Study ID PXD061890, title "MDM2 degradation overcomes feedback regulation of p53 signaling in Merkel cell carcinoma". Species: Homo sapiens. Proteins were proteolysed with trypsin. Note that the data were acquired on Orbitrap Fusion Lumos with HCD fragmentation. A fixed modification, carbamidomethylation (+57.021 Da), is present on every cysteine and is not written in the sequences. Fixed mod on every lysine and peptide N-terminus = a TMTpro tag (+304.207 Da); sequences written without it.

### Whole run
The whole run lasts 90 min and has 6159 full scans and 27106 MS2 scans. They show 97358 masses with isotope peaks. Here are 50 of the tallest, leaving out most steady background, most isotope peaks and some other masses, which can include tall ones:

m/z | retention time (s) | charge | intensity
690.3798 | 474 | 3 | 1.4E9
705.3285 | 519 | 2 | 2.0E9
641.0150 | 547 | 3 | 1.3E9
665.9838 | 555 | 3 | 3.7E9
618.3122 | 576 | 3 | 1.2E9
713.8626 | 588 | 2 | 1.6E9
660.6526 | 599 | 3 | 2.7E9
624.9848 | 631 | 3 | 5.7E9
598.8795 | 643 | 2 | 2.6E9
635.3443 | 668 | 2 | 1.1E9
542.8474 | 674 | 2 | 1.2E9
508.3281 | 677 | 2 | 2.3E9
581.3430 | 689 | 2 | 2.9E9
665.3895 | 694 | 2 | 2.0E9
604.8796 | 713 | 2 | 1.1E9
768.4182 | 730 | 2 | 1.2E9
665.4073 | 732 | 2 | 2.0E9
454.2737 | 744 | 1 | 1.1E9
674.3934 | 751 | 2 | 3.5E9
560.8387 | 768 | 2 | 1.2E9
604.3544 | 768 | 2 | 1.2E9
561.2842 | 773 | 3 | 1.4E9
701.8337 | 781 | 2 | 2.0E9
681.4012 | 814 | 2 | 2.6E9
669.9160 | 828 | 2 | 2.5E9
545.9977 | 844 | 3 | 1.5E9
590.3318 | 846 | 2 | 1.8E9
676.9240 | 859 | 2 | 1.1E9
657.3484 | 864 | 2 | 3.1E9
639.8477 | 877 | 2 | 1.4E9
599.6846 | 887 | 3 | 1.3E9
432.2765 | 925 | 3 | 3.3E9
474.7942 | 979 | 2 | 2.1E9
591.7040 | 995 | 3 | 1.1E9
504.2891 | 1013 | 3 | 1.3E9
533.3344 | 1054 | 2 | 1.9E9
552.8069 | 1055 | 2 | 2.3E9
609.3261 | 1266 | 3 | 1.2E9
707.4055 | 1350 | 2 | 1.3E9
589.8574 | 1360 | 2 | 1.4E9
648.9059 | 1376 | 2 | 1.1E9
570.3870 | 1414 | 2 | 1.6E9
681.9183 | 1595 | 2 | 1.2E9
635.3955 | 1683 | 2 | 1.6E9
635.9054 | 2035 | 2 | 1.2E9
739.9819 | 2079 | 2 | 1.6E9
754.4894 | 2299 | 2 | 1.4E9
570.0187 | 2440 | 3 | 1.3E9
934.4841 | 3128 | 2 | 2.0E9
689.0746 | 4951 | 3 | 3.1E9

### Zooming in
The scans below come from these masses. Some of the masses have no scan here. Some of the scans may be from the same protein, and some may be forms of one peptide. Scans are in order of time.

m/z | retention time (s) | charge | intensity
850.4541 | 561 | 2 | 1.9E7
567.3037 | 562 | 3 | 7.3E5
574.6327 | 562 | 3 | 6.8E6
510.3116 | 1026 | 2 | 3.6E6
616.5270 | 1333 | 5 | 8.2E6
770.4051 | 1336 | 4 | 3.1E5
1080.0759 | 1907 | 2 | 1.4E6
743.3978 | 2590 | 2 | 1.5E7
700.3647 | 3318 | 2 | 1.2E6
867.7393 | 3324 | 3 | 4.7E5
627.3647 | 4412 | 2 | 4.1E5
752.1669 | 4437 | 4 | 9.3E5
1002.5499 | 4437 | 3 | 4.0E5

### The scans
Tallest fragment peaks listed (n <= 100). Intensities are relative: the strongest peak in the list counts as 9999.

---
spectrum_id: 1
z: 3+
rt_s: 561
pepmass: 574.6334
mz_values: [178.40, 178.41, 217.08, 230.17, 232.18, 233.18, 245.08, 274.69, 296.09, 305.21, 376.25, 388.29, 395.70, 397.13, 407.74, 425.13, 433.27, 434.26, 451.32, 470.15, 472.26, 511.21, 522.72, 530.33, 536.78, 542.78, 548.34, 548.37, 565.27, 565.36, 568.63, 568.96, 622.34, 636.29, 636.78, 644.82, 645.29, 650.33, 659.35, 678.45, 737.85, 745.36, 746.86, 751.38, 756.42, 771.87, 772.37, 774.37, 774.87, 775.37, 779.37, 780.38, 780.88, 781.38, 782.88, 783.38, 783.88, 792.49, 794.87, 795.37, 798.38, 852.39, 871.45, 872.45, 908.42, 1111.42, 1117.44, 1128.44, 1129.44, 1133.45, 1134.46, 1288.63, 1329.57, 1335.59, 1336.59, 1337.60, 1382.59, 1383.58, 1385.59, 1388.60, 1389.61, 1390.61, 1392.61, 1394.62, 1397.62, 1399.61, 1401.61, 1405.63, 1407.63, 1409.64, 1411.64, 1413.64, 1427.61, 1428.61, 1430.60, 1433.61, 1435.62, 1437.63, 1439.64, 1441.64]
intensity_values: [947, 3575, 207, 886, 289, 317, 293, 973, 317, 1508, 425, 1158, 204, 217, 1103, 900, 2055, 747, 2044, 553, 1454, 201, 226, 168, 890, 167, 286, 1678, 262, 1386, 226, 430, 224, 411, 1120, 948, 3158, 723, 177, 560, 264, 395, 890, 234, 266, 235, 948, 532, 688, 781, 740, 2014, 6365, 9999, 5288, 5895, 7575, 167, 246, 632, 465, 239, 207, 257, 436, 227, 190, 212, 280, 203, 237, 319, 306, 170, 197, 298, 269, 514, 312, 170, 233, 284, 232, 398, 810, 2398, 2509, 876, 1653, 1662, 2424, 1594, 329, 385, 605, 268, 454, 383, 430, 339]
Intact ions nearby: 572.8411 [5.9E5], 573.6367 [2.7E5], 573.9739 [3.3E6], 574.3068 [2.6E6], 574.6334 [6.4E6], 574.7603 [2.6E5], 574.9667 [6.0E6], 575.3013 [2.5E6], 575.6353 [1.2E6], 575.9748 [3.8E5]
Best hit: ESEEENLNK plus a sodium ion in place of a proton (+21.982 Da), site not determined
Reliability: weak, 40%
Source protein: Double-stranded RNA-binding protein Staufen homolog 1 (STAU1, O95793), if the peptide is right
Matched peaks: 451.32 = y1; 565.36 = y2; 678.45 = y3; 792.49 = y4; 472.26 = y5²⁺; 536.78 = y6²⁺; 1288.63 = y8; 644.82 = y8²⁺; 434.26 = b1; 650.33 = b3; 779.37 = b4; 548.34 = y2-NH3; 622.34 = a3; 751.38 = a4; 568.63 = parent-H2O³⁺; 568.96 = parent-NH3³⁺; 305.21 = cleaved tag

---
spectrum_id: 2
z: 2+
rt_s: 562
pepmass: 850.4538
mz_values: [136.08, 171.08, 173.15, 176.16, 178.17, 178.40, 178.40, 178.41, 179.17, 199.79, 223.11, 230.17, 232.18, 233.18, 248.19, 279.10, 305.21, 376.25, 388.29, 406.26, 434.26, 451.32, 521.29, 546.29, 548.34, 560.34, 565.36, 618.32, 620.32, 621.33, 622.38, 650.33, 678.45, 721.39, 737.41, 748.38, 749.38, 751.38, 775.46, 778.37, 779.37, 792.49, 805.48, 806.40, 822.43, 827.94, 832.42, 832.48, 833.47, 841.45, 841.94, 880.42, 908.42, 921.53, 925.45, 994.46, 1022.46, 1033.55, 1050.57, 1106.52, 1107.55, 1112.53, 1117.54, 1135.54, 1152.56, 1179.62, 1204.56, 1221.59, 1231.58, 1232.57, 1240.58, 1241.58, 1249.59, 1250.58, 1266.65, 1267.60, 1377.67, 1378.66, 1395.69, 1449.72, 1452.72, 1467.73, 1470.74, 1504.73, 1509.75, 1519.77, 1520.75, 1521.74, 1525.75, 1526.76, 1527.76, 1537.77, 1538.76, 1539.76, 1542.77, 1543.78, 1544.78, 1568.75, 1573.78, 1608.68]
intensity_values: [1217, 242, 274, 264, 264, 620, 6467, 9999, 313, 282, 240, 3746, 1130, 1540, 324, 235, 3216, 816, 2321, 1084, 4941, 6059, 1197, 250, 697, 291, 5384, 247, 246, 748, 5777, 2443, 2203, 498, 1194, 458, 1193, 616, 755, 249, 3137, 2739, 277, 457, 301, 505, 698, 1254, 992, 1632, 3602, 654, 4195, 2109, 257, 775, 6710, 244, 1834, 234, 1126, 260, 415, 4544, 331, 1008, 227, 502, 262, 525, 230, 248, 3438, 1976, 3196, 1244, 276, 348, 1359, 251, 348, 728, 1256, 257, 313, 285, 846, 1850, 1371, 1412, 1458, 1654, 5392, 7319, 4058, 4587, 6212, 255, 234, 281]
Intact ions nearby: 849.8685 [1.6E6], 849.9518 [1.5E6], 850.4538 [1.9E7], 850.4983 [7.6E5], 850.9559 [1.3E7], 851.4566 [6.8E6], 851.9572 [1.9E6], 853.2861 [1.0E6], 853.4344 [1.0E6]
Best hit: ESEEENLNK
Reliability: very strong, 99%
Source protein: Double-stranded RNA-binding protein Staufen homolog 1 (STAU1, O95793)
Matched peaks: 451.32 = y1; 565.36 = y2; 678.45 = y3; 792.49 = y4; 921.53 = y5; 1050.57 = y6; 1179.62 = y7; 1266.65 = y8; 434.26 = b1; 521.29 = b2; 650.33 = b3; 779.37 = b4; 908.42 = b5; 1022.46 = b6; 1135.54 = b7; 1249.59 = b8; 548.34 = y2-NH3; 775.46 = y4-NH3; 1033.55 = y6-NH3; 1117.54 = b7-H2O; 1231.58 = b8-H2O; 1232.57 = b8-NH3; 406.26 = a1; 751.38 = a4; 880.42 = a5; 994.46 = a6; 1107.55 = a7; 1221.59 = a8; 841.45 = parent-H2O²⁺; 841.94 = parent-NH3²⁺; 305.21 = cleaved tag

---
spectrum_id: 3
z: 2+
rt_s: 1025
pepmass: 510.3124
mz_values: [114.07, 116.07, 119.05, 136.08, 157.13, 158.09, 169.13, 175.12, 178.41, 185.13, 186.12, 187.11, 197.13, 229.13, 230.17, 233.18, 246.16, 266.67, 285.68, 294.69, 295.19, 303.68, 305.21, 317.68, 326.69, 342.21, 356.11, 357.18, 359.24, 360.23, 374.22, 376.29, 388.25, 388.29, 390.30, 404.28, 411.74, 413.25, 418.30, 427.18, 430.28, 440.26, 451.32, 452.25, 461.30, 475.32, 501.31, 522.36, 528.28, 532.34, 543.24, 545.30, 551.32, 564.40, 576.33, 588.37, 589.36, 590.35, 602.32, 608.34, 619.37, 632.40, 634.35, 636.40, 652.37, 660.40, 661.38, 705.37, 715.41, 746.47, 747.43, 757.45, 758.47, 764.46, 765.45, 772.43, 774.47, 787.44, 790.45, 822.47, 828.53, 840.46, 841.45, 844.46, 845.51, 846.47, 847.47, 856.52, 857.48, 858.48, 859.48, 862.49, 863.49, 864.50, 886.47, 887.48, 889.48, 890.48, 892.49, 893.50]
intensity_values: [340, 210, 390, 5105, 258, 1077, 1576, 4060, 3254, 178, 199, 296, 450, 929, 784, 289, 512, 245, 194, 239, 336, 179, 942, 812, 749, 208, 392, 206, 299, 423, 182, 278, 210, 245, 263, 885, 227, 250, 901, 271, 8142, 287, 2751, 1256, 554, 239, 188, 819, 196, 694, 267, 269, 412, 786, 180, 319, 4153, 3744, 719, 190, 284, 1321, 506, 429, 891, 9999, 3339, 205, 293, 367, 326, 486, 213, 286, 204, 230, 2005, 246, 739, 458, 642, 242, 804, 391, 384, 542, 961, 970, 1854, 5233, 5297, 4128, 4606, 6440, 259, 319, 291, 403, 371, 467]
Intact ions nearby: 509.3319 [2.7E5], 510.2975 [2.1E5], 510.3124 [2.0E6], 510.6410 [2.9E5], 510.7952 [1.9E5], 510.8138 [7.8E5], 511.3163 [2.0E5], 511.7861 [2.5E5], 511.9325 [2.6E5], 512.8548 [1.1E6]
Best hit: LGDALAR
Reliability: moderate, 65%
Alternatives: IGDAIAR (very weak, 35%)
Mass alone cannot separate the I and L versions.
Source protein: LON peptidase N-terminal domain and RING finger protein 2 (LONRF2, Q1L5Z9) (or a close relative)
Matched peaks for the first candidate: 175.12 = y1; 246.16 = y2; 359.24 = y3; 430.28 = y4; 545.30 = y5; 602.32 = y6; 418.30 = b1; 475.32 = b2; 590.35 = b3; 661.38 = b4; 774.47 = b5; 845.51 = b6; 158.09 = y1-NH3; 229.13 = y2-NH3; 342.21 = y3-NH3; 413.25 = y4-NH3; 528.28 = y5-NH3; 390.30 = a1; 746.47 = a5; 501.31 = parent-H2O²⁺; 357.18 = GDAL internal; 305.21 = cleaved tag

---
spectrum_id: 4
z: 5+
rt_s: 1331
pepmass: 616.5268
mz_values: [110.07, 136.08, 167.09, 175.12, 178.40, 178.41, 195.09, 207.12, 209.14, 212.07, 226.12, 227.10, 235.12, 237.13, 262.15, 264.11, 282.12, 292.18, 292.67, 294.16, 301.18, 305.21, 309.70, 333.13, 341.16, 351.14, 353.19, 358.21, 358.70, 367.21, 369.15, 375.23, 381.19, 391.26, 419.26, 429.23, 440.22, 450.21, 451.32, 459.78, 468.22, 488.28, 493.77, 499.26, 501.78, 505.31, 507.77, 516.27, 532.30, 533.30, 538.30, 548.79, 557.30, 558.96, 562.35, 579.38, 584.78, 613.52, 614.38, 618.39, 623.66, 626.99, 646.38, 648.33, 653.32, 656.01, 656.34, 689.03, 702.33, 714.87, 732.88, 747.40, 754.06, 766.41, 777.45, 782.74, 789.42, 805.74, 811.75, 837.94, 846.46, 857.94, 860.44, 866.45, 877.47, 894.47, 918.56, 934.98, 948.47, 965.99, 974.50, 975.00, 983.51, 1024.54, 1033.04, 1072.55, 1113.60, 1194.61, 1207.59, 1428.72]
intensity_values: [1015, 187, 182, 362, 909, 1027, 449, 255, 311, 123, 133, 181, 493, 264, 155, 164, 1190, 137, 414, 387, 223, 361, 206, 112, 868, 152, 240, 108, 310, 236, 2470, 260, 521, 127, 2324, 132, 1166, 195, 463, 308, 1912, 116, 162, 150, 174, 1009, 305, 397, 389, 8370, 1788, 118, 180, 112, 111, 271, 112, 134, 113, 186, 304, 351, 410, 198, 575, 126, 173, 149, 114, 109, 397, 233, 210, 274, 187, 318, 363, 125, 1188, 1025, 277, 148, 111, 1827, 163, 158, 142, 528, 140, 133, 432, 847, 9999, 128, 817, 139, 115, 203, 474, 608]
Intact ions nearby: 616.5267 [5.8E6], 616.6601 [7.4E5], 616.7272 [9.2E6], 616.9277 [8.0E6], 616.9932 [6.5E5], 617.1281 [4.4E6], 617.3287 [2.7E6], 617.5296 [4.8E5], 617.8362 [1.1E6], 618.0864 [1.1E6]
Best hit: NNISSGHVPHGPLTRPSEQLDYLSR
Reliability: very strong, 99%
Source protein: Double-stranded RNA-binding protein Staufen homolog 1 (STAU1, O95793)
Matched peaks: 175.12 = y1; 262.15 = y2; 375.23 = y3; 538.30 = y4; 653.32 = y5; 766.41 = y6; 894.47 = y7; 1207.59 = y10; 732.88 = y12²⁺; 789.42 = y13²⁺; 837.94 = y14²⁺; 558.96 = y14³⁺; 866.45 = y15²⁺; 934.98 = y16²⁺; 623.66 = y16³⁺; 983.51 = y17²⁺; 656.01 = y17³⁺; 1033.04 = y18²⁺; 689.03 = y18³⁺; 782.74 = y21³⁺; 811.75 = y22³⁺; 419.26 = b1; 533.30 = b2; 646.38 = b3; 877.47 = b6; 507.77 = b7²⁺; 1113.60 = b8; 557.30 = b8²⁺; 358.21 = y3-NH3; 857.94 = y15-NH3²⁺; 974.50 = y17-H2O²⁺; 975.00 = y17-NH3²⁺; 1024.54 = y18-NH3²⁺; 516.27 = b2-NH3; 860.44 = b6-NH3; 499.26 = b7-NH3²⁺; 548.79 = b8-NH3²⁺; 391.26 = a1; 505.31 = a2; 618.39 = a3; 167.09 = GH-CO internal; 195.09 = GH internal; 207.12 = PH-CO internal; 209.14 = HV-CO internal; 235.12 = PH internal; 237.13 = HV internal; 264.11 = SGH-H2O internal; 282.12 = SGH internal; 294.16 = GHV internal; 369.15 = SSGH internal; 381.19 = SGHV internal; 110.07 = immonium H; 136.08 = immonium Y; 305.21 = cleaved tag; 656.34 = y17³⁺ iso1

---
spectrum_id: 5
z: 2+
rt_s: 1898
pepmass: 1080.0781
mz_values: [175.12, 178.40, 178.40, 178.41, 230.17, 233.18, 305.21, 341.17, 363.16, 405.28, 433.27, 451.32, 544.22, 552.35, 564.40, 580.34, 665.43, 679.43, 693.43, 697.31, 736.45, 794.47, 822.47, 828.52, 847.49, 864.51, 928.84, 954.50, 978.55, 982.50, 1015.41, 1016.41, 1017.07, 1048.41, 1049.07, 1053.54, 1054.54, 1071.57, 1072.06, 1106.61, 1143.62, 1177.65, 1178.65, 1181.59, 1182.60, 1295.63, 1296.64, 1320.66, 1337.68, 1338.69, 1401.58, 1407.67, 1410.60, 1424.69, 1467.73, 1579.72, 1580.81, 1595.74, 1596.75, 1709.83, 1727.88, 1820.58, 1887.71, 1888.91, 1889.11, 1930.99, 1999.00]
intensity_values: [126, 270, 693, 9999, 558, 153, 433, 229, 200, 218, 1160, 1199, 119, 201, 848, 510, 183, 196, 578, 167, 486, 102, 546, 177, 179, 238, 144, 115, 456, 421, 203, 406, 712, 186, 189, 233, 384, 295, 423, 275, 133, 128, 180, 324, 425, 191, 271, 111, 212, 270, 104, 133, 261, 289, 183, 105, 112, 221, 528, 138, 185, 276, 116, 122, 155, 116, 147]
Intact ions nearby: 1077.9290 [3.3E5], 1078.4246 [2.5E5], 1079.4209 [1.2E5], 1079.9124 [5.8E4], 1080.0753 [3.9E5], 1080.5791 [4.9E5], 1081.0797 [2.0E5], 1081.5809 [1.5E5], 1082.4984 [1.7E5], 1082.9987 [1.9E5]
Best hit: QFLECAQNQGDIK
Reliability: very strong, 99%
Source protein: Coiled-coil-helix-coiled-coil-helix domain-containing protein 2 (CHCHD2, Q9Y6H1) (or a close relative)
Matched peaks: 451.32 = y1; 564.40 = y2; 679.43 = y3; 736.45 = y4; 864.51 = y5; 978.55 = y6; 1106.61 = y7; 1177.65 = y8; 1337.68 = y9; 433.27 = b1; 580.34 = b2; 693.43 = b3; 822.47 = b4; 982.50 = b5; 1053.54 = b6; 1181.59 = b7; 1295.63 = b8; 1595.74 = b11; 847.49 = y5-NH3; 1320.66 = y9-NH3; 1709.83 = y12-NH3; 405.28 = a1; 552.35 = a2; 665.43 = a3; 794.47 = a4; 954.50 = a5; 1071.57 = parent-NH3²⁺; 305.21 = cleaved tag; 1072.06 = parent-NH3²⁺ iso1; 1178.65 = y8 iso1; 1182.60 = b7 iso1; 1296.64 = b8 iso1; 1338.69 = y9 iso1

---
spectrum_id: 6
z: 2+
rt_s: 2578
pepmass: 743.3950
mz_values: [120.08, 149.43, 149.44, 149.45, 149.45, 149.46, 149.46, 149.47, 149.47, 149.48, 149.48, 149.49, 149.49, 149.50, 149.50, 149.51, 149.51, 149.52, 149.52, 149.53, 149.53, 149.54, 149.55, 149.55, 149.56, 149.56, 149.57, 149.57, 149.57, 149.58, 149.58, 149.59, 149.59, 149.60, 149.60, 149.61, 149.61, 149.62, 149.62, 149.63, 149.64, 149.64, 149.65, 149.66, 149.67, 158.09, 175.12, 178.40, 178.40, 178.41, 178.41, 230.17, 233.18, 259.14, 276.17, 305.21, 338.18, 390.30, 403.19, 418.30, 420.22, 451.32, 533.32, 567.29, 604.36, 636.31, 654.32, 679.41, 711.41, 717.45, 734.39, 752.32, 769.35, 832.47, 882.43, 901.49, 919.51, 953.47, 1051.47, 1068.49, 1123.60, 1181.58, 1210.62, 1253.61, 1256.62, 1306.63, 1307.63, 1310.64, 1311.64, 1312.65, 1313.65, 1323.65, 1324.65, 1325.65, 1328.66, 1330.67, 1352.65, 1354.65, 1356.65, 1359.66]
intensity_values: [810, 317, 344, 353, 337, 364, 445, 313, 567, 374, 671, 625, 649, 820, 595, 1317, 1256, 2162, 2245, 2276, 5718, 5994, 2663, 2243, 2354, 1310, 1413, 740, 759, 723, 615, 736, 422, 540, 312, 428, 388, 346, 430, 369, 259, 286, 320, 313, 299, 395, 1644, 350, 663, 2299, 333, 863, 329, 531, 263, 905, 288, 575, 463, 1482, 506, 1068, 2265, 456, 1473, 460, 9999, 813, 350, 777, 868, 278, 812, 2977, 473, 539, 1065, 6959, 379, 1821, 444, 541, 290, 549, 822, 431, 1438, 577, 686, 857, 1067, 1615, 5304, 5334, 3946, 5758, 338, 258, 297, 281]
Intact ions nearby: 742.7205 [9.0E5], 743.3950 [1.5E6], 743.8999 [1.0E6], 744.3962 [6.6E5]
Best hit: LDALDSFGSTR
Reliability: very strong, 99%
Source protein: Zinc finger CCCH domain-containing protein 7B (ZC3H7B, Q9UGR2)
Matched peaks: 175.12 = y1; 276.17 = y2; 420.22 = y4; 567.29 = y5; 654.32 = y6; 769.35 = y7; 882.43 = y8; 953.47 = y9; 1068.49 = y10; 418.30 = b1; 533.32 = b2; 604.36 = b3; 717.45 = b4; 832.47 = b5; 919.51 = b6; 1123.60 = b8; 1210.62 = b9; 158.09 = y1-NH3; 259.14 = y2-NH3; 403.19 = y4-NH3; 636.31 = y6-H2O; 752.32 = y7-NH3; 1051.47 = y10-NH3; 901.49 = b6-H2O; 390.30 = a1; 734.39 = parent-H2O²⁺; 120.08 = immonium F; 305.21 = cleaved tag

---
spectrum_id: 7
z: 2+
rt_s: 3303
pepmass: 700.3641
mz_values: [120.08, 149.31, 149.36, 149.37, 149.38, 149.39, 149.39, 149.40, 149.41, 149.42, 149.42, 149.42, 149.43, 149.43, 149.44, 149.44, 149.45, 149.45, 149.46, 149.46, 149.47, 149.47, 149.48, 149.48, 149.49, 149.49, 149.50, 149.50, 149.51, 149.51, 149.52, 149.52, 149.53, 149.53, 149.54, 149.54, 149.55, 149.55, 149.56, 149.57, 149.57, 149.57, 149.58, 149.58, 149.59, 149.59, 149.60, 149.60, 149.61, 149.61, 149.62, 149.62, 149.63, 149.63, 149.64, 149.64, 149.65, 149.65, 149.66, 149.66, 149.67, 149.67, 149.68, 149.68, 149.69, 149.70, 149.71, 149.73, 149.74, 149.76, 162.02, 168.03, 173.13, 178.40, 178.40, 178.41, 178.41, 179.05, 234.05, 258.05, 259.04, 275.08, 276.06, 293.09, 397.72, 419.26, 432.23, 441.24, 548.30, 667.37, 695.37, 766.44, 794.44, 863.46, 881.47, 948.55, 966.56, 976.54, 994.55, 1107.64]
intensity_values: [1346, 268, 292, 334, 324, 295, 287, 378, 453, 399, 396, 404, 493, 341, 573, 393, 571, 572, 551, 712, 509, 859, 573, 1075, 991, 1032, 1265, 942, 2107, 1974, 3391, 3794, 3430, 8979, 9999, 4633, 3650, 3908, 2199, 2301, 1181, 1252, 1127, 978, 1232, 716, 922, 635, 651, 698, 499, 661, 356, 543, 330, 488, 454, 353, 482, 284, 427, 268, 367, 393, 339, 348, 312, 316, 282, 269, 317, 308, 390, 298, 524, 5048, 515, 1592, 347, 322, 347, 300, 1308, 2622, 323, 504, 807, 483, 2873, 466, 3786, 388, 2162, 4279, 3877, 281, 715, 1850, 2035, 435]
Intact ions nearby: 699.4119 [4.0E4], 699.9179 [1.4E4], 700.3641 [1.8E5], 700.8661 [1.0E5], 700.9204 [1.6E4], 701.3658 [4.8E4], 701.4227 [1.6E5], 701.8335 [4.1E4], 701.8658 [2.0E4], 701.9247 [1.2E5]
Best hit: NEFVSLINC
Reliability: very strong, 99%
Source protein: Double-stranded RNA-binding protein Staufen homolog 1 (STAU1, O95793)
Matched peaks: 179.05 = y1; 293.09 = y2; 419.26 = b1; 548.30 = b2; 695.37 = b3; 794.44 = b4; 881.47 = b5; 994.55 = b6; 1107.64 = b7; 275.08 = y2-H2O; 276.06 = y2-NH3; 863.46 = b5-H2O; 976.54 = b6-H2O; 667.37 = a3; 766.44 = a4; 966.56 = a6; 120.08 = immonium F

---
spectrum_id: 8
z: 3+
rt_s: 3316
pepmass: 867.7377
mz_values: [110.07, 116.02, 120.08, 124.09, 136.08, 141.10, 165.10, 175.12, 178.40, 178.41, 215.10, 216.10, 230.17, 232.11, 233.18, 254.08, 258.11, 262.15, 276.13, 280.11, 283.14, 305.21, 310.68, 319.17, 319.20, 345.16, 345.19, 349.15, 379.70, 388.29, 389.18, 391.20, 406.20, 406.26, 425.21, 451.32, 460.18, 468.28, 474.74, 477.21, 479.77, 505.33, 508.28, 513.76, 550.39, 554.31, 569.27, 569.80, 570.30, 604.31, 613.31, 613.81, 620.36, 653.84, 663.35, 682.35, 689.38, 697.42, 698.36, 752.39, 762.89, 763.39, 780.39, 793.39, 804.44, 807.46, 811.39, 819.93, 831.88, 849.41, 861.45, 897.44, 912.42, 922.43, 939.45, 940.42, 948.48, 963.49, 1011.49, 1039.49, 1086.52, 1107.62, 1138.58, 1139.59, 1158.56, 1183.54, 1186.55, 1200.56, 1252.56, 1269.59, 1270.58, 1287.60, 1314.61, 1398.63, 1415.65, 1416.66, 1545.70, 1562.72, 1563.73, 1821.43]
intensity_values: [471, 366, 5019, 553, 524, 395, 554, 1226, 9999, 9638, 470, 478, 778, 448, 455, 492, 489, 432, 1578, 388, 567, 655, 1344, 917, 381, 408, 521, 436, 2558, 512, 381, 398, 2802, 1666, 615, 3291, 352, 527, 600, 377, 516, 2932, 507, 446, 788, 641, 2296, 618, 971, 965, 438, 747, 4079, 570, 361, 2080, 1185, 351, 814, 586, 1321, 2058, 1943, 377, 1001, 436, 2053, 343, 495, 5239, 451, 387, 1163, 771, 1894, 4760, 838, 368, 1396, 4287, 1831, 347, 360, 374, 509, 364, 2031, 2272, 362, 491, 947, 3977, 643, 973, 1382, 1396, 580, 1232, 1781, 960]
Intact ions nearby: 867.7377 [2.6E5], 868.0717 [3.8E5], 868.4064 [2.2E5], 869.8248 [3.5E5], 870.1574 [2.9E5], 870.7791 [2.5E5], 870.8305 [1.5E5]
Best hit: TVDCCVFQSNFQELYSGSR
Reliability: very strong, 99%
Source protein: DNA excision repair protein ERCC-8 (ERCC8, Q13216)
Matched peaks: 175.12 = y1; 262.15 = y2; 319.17 = y3; 406.20 = y4; 569.27 = y5; 682.35 = y6; 811.39 = y7; 939.45 = y8; 1086.52 = y9; 1200.56 = y10; 1287.60 = y11; 1415.65 = y12; 1562.72 = y13; 406.26 = b1; 505.33 = b2; 620.36 = b3; 780.39 = b4; 940.42 = b5; 1039.49 = b6; 1186.55 = b7; 1314.61 = b8; 389.18 = y4-NH3; 276.13 = y5-H2O²⁺; 793.39 = y7-H2O; 922.43 = y8-NH3; 1183.54 = y10-NH3; 1269.59 = y11-H2O; 1270.58 = y11-NH3; 1398.63 = y12-NH3; 1545.70 = y13-NH3; 752.39 = a4; 912.42 = a5; 1011.49 = a6; 1158.56 = a7; 215.10 = VD internal; 216.10 = QS internal; 258.11 = QE internal; 349.15 = SNF internal; 477.21 = FQSN internal; 120.08 = immonium F; 136.08 = immonium Y; 305.21 = cleaved tag; 1416.66 = y12 iso1; 1563.73 = y13 iso1

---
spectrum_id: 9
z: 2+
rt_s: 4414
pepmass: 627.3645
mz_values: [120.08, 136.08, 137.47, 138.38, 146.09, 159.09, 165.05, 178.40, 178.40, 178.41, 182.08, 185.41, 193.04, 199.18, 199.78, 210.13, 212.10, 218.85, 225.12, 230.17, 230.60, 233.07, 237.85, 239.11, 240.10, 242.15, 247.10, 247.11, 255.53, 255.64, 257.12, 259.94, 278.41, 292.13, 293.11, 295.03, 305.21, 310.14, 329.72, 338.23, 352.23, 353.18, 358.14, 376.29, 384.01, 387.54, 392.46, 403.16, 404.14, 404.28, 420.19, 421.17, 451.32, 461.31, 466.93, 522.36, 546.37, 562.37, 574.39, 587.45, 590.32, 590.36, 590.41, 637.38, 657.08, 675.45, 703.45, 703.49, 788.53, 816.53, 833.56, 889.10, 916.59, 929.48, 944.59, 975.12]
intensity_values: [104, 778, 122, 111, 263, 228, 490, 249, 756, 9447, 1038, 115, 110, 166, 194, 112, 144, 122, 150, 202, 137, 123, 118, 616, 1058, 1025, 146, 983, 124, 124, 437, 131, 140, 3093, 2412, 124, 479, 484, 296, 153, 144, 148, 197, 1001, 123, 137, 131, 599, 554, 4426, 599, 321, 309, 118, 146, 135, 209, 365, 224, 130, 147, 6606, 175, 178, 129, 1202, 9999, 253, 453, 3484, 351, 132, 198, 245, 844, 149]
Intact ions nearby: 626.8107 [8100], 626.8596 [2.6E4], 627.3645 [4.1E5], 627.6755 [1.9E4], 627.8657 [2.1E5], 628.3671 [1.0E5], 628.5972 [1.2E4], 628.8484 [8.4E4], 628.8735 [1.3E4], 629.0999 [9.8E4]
Best hit: VWLLQQY
Reliability: very strong, 99%
Source protein: Zinc finger CCCH domain-containing protein 7B (ZC3H7B, Q9UGR2)
Matched peaks: 182.08 = y1; 310.14 = y2; 404.28 = b1; 590.36 = b2; 703.45 = b3; 816.53 = b4; 944.59 = b5; 292.13 = y2-H2O; 293.11 = y2-NH3; 420.19 = y3-H2O; 421.17 = y3-NH3; 376.29 = a1; 562.37 = a2; 675.45 = a3; 788.53 = a4; 916.59 = a5; 242.15 = LQ internal; 257.12 = QQ internal; 136.08 = immonium Y; 159.09 = immonium W; 305.21 = cleaved tag

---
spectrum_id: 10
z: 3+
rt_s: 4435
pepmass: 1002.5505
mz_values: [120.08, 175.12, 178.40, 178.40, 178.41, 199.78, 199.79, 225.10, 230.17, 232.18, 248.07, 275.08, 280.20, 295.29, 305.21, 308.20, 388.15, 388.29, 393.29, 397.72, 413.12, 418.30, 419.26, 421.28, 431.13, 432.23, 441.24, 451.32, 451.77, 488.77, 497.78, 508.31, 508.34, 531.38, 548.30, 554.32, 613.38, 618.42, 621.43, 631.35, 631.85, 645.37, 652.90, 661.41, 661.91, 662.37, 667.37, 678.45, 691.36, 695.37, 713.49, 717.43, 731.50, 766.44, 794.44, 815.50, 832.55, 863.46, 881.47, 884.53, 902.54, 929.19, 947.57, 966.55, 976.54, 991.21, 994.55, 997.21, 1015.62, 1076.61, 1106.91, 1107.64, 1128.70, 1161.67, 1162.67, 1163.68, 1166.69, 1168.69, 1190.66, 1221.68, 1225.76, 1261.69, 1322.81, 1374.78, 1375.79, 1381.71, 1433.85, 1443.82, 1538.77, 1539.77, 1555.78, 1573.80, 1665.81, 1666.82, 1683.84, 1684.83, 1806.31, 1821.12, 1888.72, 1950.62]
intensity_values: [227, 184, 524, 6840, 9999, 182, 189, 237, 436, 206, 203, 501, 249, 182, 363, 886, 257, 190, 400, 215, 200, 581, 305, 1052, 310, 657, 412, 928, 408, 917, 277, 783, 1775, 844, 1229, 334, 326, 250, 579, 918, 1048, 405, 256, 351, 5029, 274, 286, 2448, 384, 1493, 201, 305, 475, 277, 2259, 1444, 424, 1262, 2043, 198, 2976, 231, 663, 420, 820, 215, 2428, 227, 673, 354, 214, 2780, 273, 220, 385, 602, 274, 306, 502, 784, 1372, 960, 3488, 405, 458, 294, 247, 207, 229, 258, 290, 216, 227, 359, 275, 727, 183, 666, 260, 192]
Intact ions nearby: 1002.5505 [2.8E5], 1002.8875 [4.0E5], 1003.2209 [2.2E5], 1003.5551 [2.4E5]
Compared with scan 7, this peptide measures about 1605.92 Da heavier. The peaks in common include scan 7's b1, b2, b3, b4, b5, b6 and b7.
Best hit: NEFVSLINCSSQPPLISHGIGK
Reliability: very strong, 99%
Source protein: Double-stranded RNA-binding protein Staufen homolog 1 (STAU1, O95793)
Matched peaks: 451.32 = y1; 508.34 = y2; 621.43 = y3; 678.45 = y4; 815.50 = y5; 902.54 = y6; 451.77 = y6²⁺; 1015.62 = y7; 508.31 = y7²⁺; 1128.70 = y8; 1225.76 = y9; 613.38 = y9²⁺; 1322.81 = y10; 661.91 = y10²⁺; 419.26 = b1; 548.30 = b2; 695.37 = b3; 794.44 = b4; 881.47 = b5; 994.55 = b6; 1107.64 = b7; 1221.68 = b8; 1381.71 = b9; 1555.78 = b11; 1683.84 = b12; 884.53 = y6-H2O; 652.90 = y10-H2O²⁺; 1433.85 = y11-NH3; 717.43 = y11-NH3²⁺; 863.46 = b5-H2O; 976.54 = b6-H2O; 1665.81 = b12-H2O; 667.37 = a3; 766.44 = a4; 966.55 = a6; 225.10 = SH internal; 248.07 = CS internal; 275.08 = NC internal; 308.20 = PPL internal; 421.28 = PPLI internal; 645.37 = PPLISH internal; 120.08 = immonium F; 305.21 = cleaved tag; 1666.82 = b12-H2O iso1

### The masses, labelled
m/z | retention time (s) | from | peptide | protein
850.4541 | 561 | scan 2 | ESEEENLNK | STAU1
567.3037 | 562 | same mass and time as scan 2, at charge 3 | ESEEENLNK | STAU1
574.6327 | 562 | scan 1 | ESEEENLNK plus a sodium ion in place of a proton (+21.982 Da), site not determined (only a guess) | STAU1, if the peptide is right
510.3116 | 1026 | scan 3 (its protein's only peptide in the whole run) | LGDALAR (I or L uncertain) | LONRF2 (or a close relative) (rests on one peptide)
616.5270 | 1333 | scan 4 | NNISSGHVPHGPLTRPSEQLDYLSR | STAU1
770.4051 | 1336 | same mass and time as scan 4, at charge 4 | NNISSGHVPHGPLTRPSEQLDYLSR | STAU1
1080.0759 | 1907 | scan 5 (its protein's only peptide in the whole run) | QFLECAQNQGDIK | CHCHD2 (or a close relative) (rests on one peptide)
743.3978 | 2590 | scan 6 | LDALDSFGSTR | ZC3H7B
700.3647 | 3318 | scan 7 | NEFVSLINC | STAU1
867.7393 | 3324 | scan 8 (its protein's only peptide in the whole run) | TVDCCVFQSNFQELYSGSR | ERCC8 (rests on one peptide)
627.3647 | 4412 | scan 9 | VWLLQQY | ZC3H7B
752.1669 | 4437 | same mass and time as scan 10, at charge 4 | NEFVSLINCSSQPPLISHGIGK | STAU1
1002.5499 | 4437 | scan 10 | NEFVSLINCSSQPPLISHGIGK | STAU1

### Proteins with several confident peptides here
- Scans 2, 4, 7 and 10: 4 peptides of Double-stranded RNA-binding protein Staufen homolog 1 (STAU1, O95793). These scans cover residues 175-183, 474-498 and 515-536 of its 577 residues. Scan 1 may belong here too.
- Scans 6 and 9: 2 peptides of Zinc finger CCCH domain-containing protein 7B (ZC3H7B, Q9UGR2). These scans cover residues 359-369 and 642-648 of its 977 residues.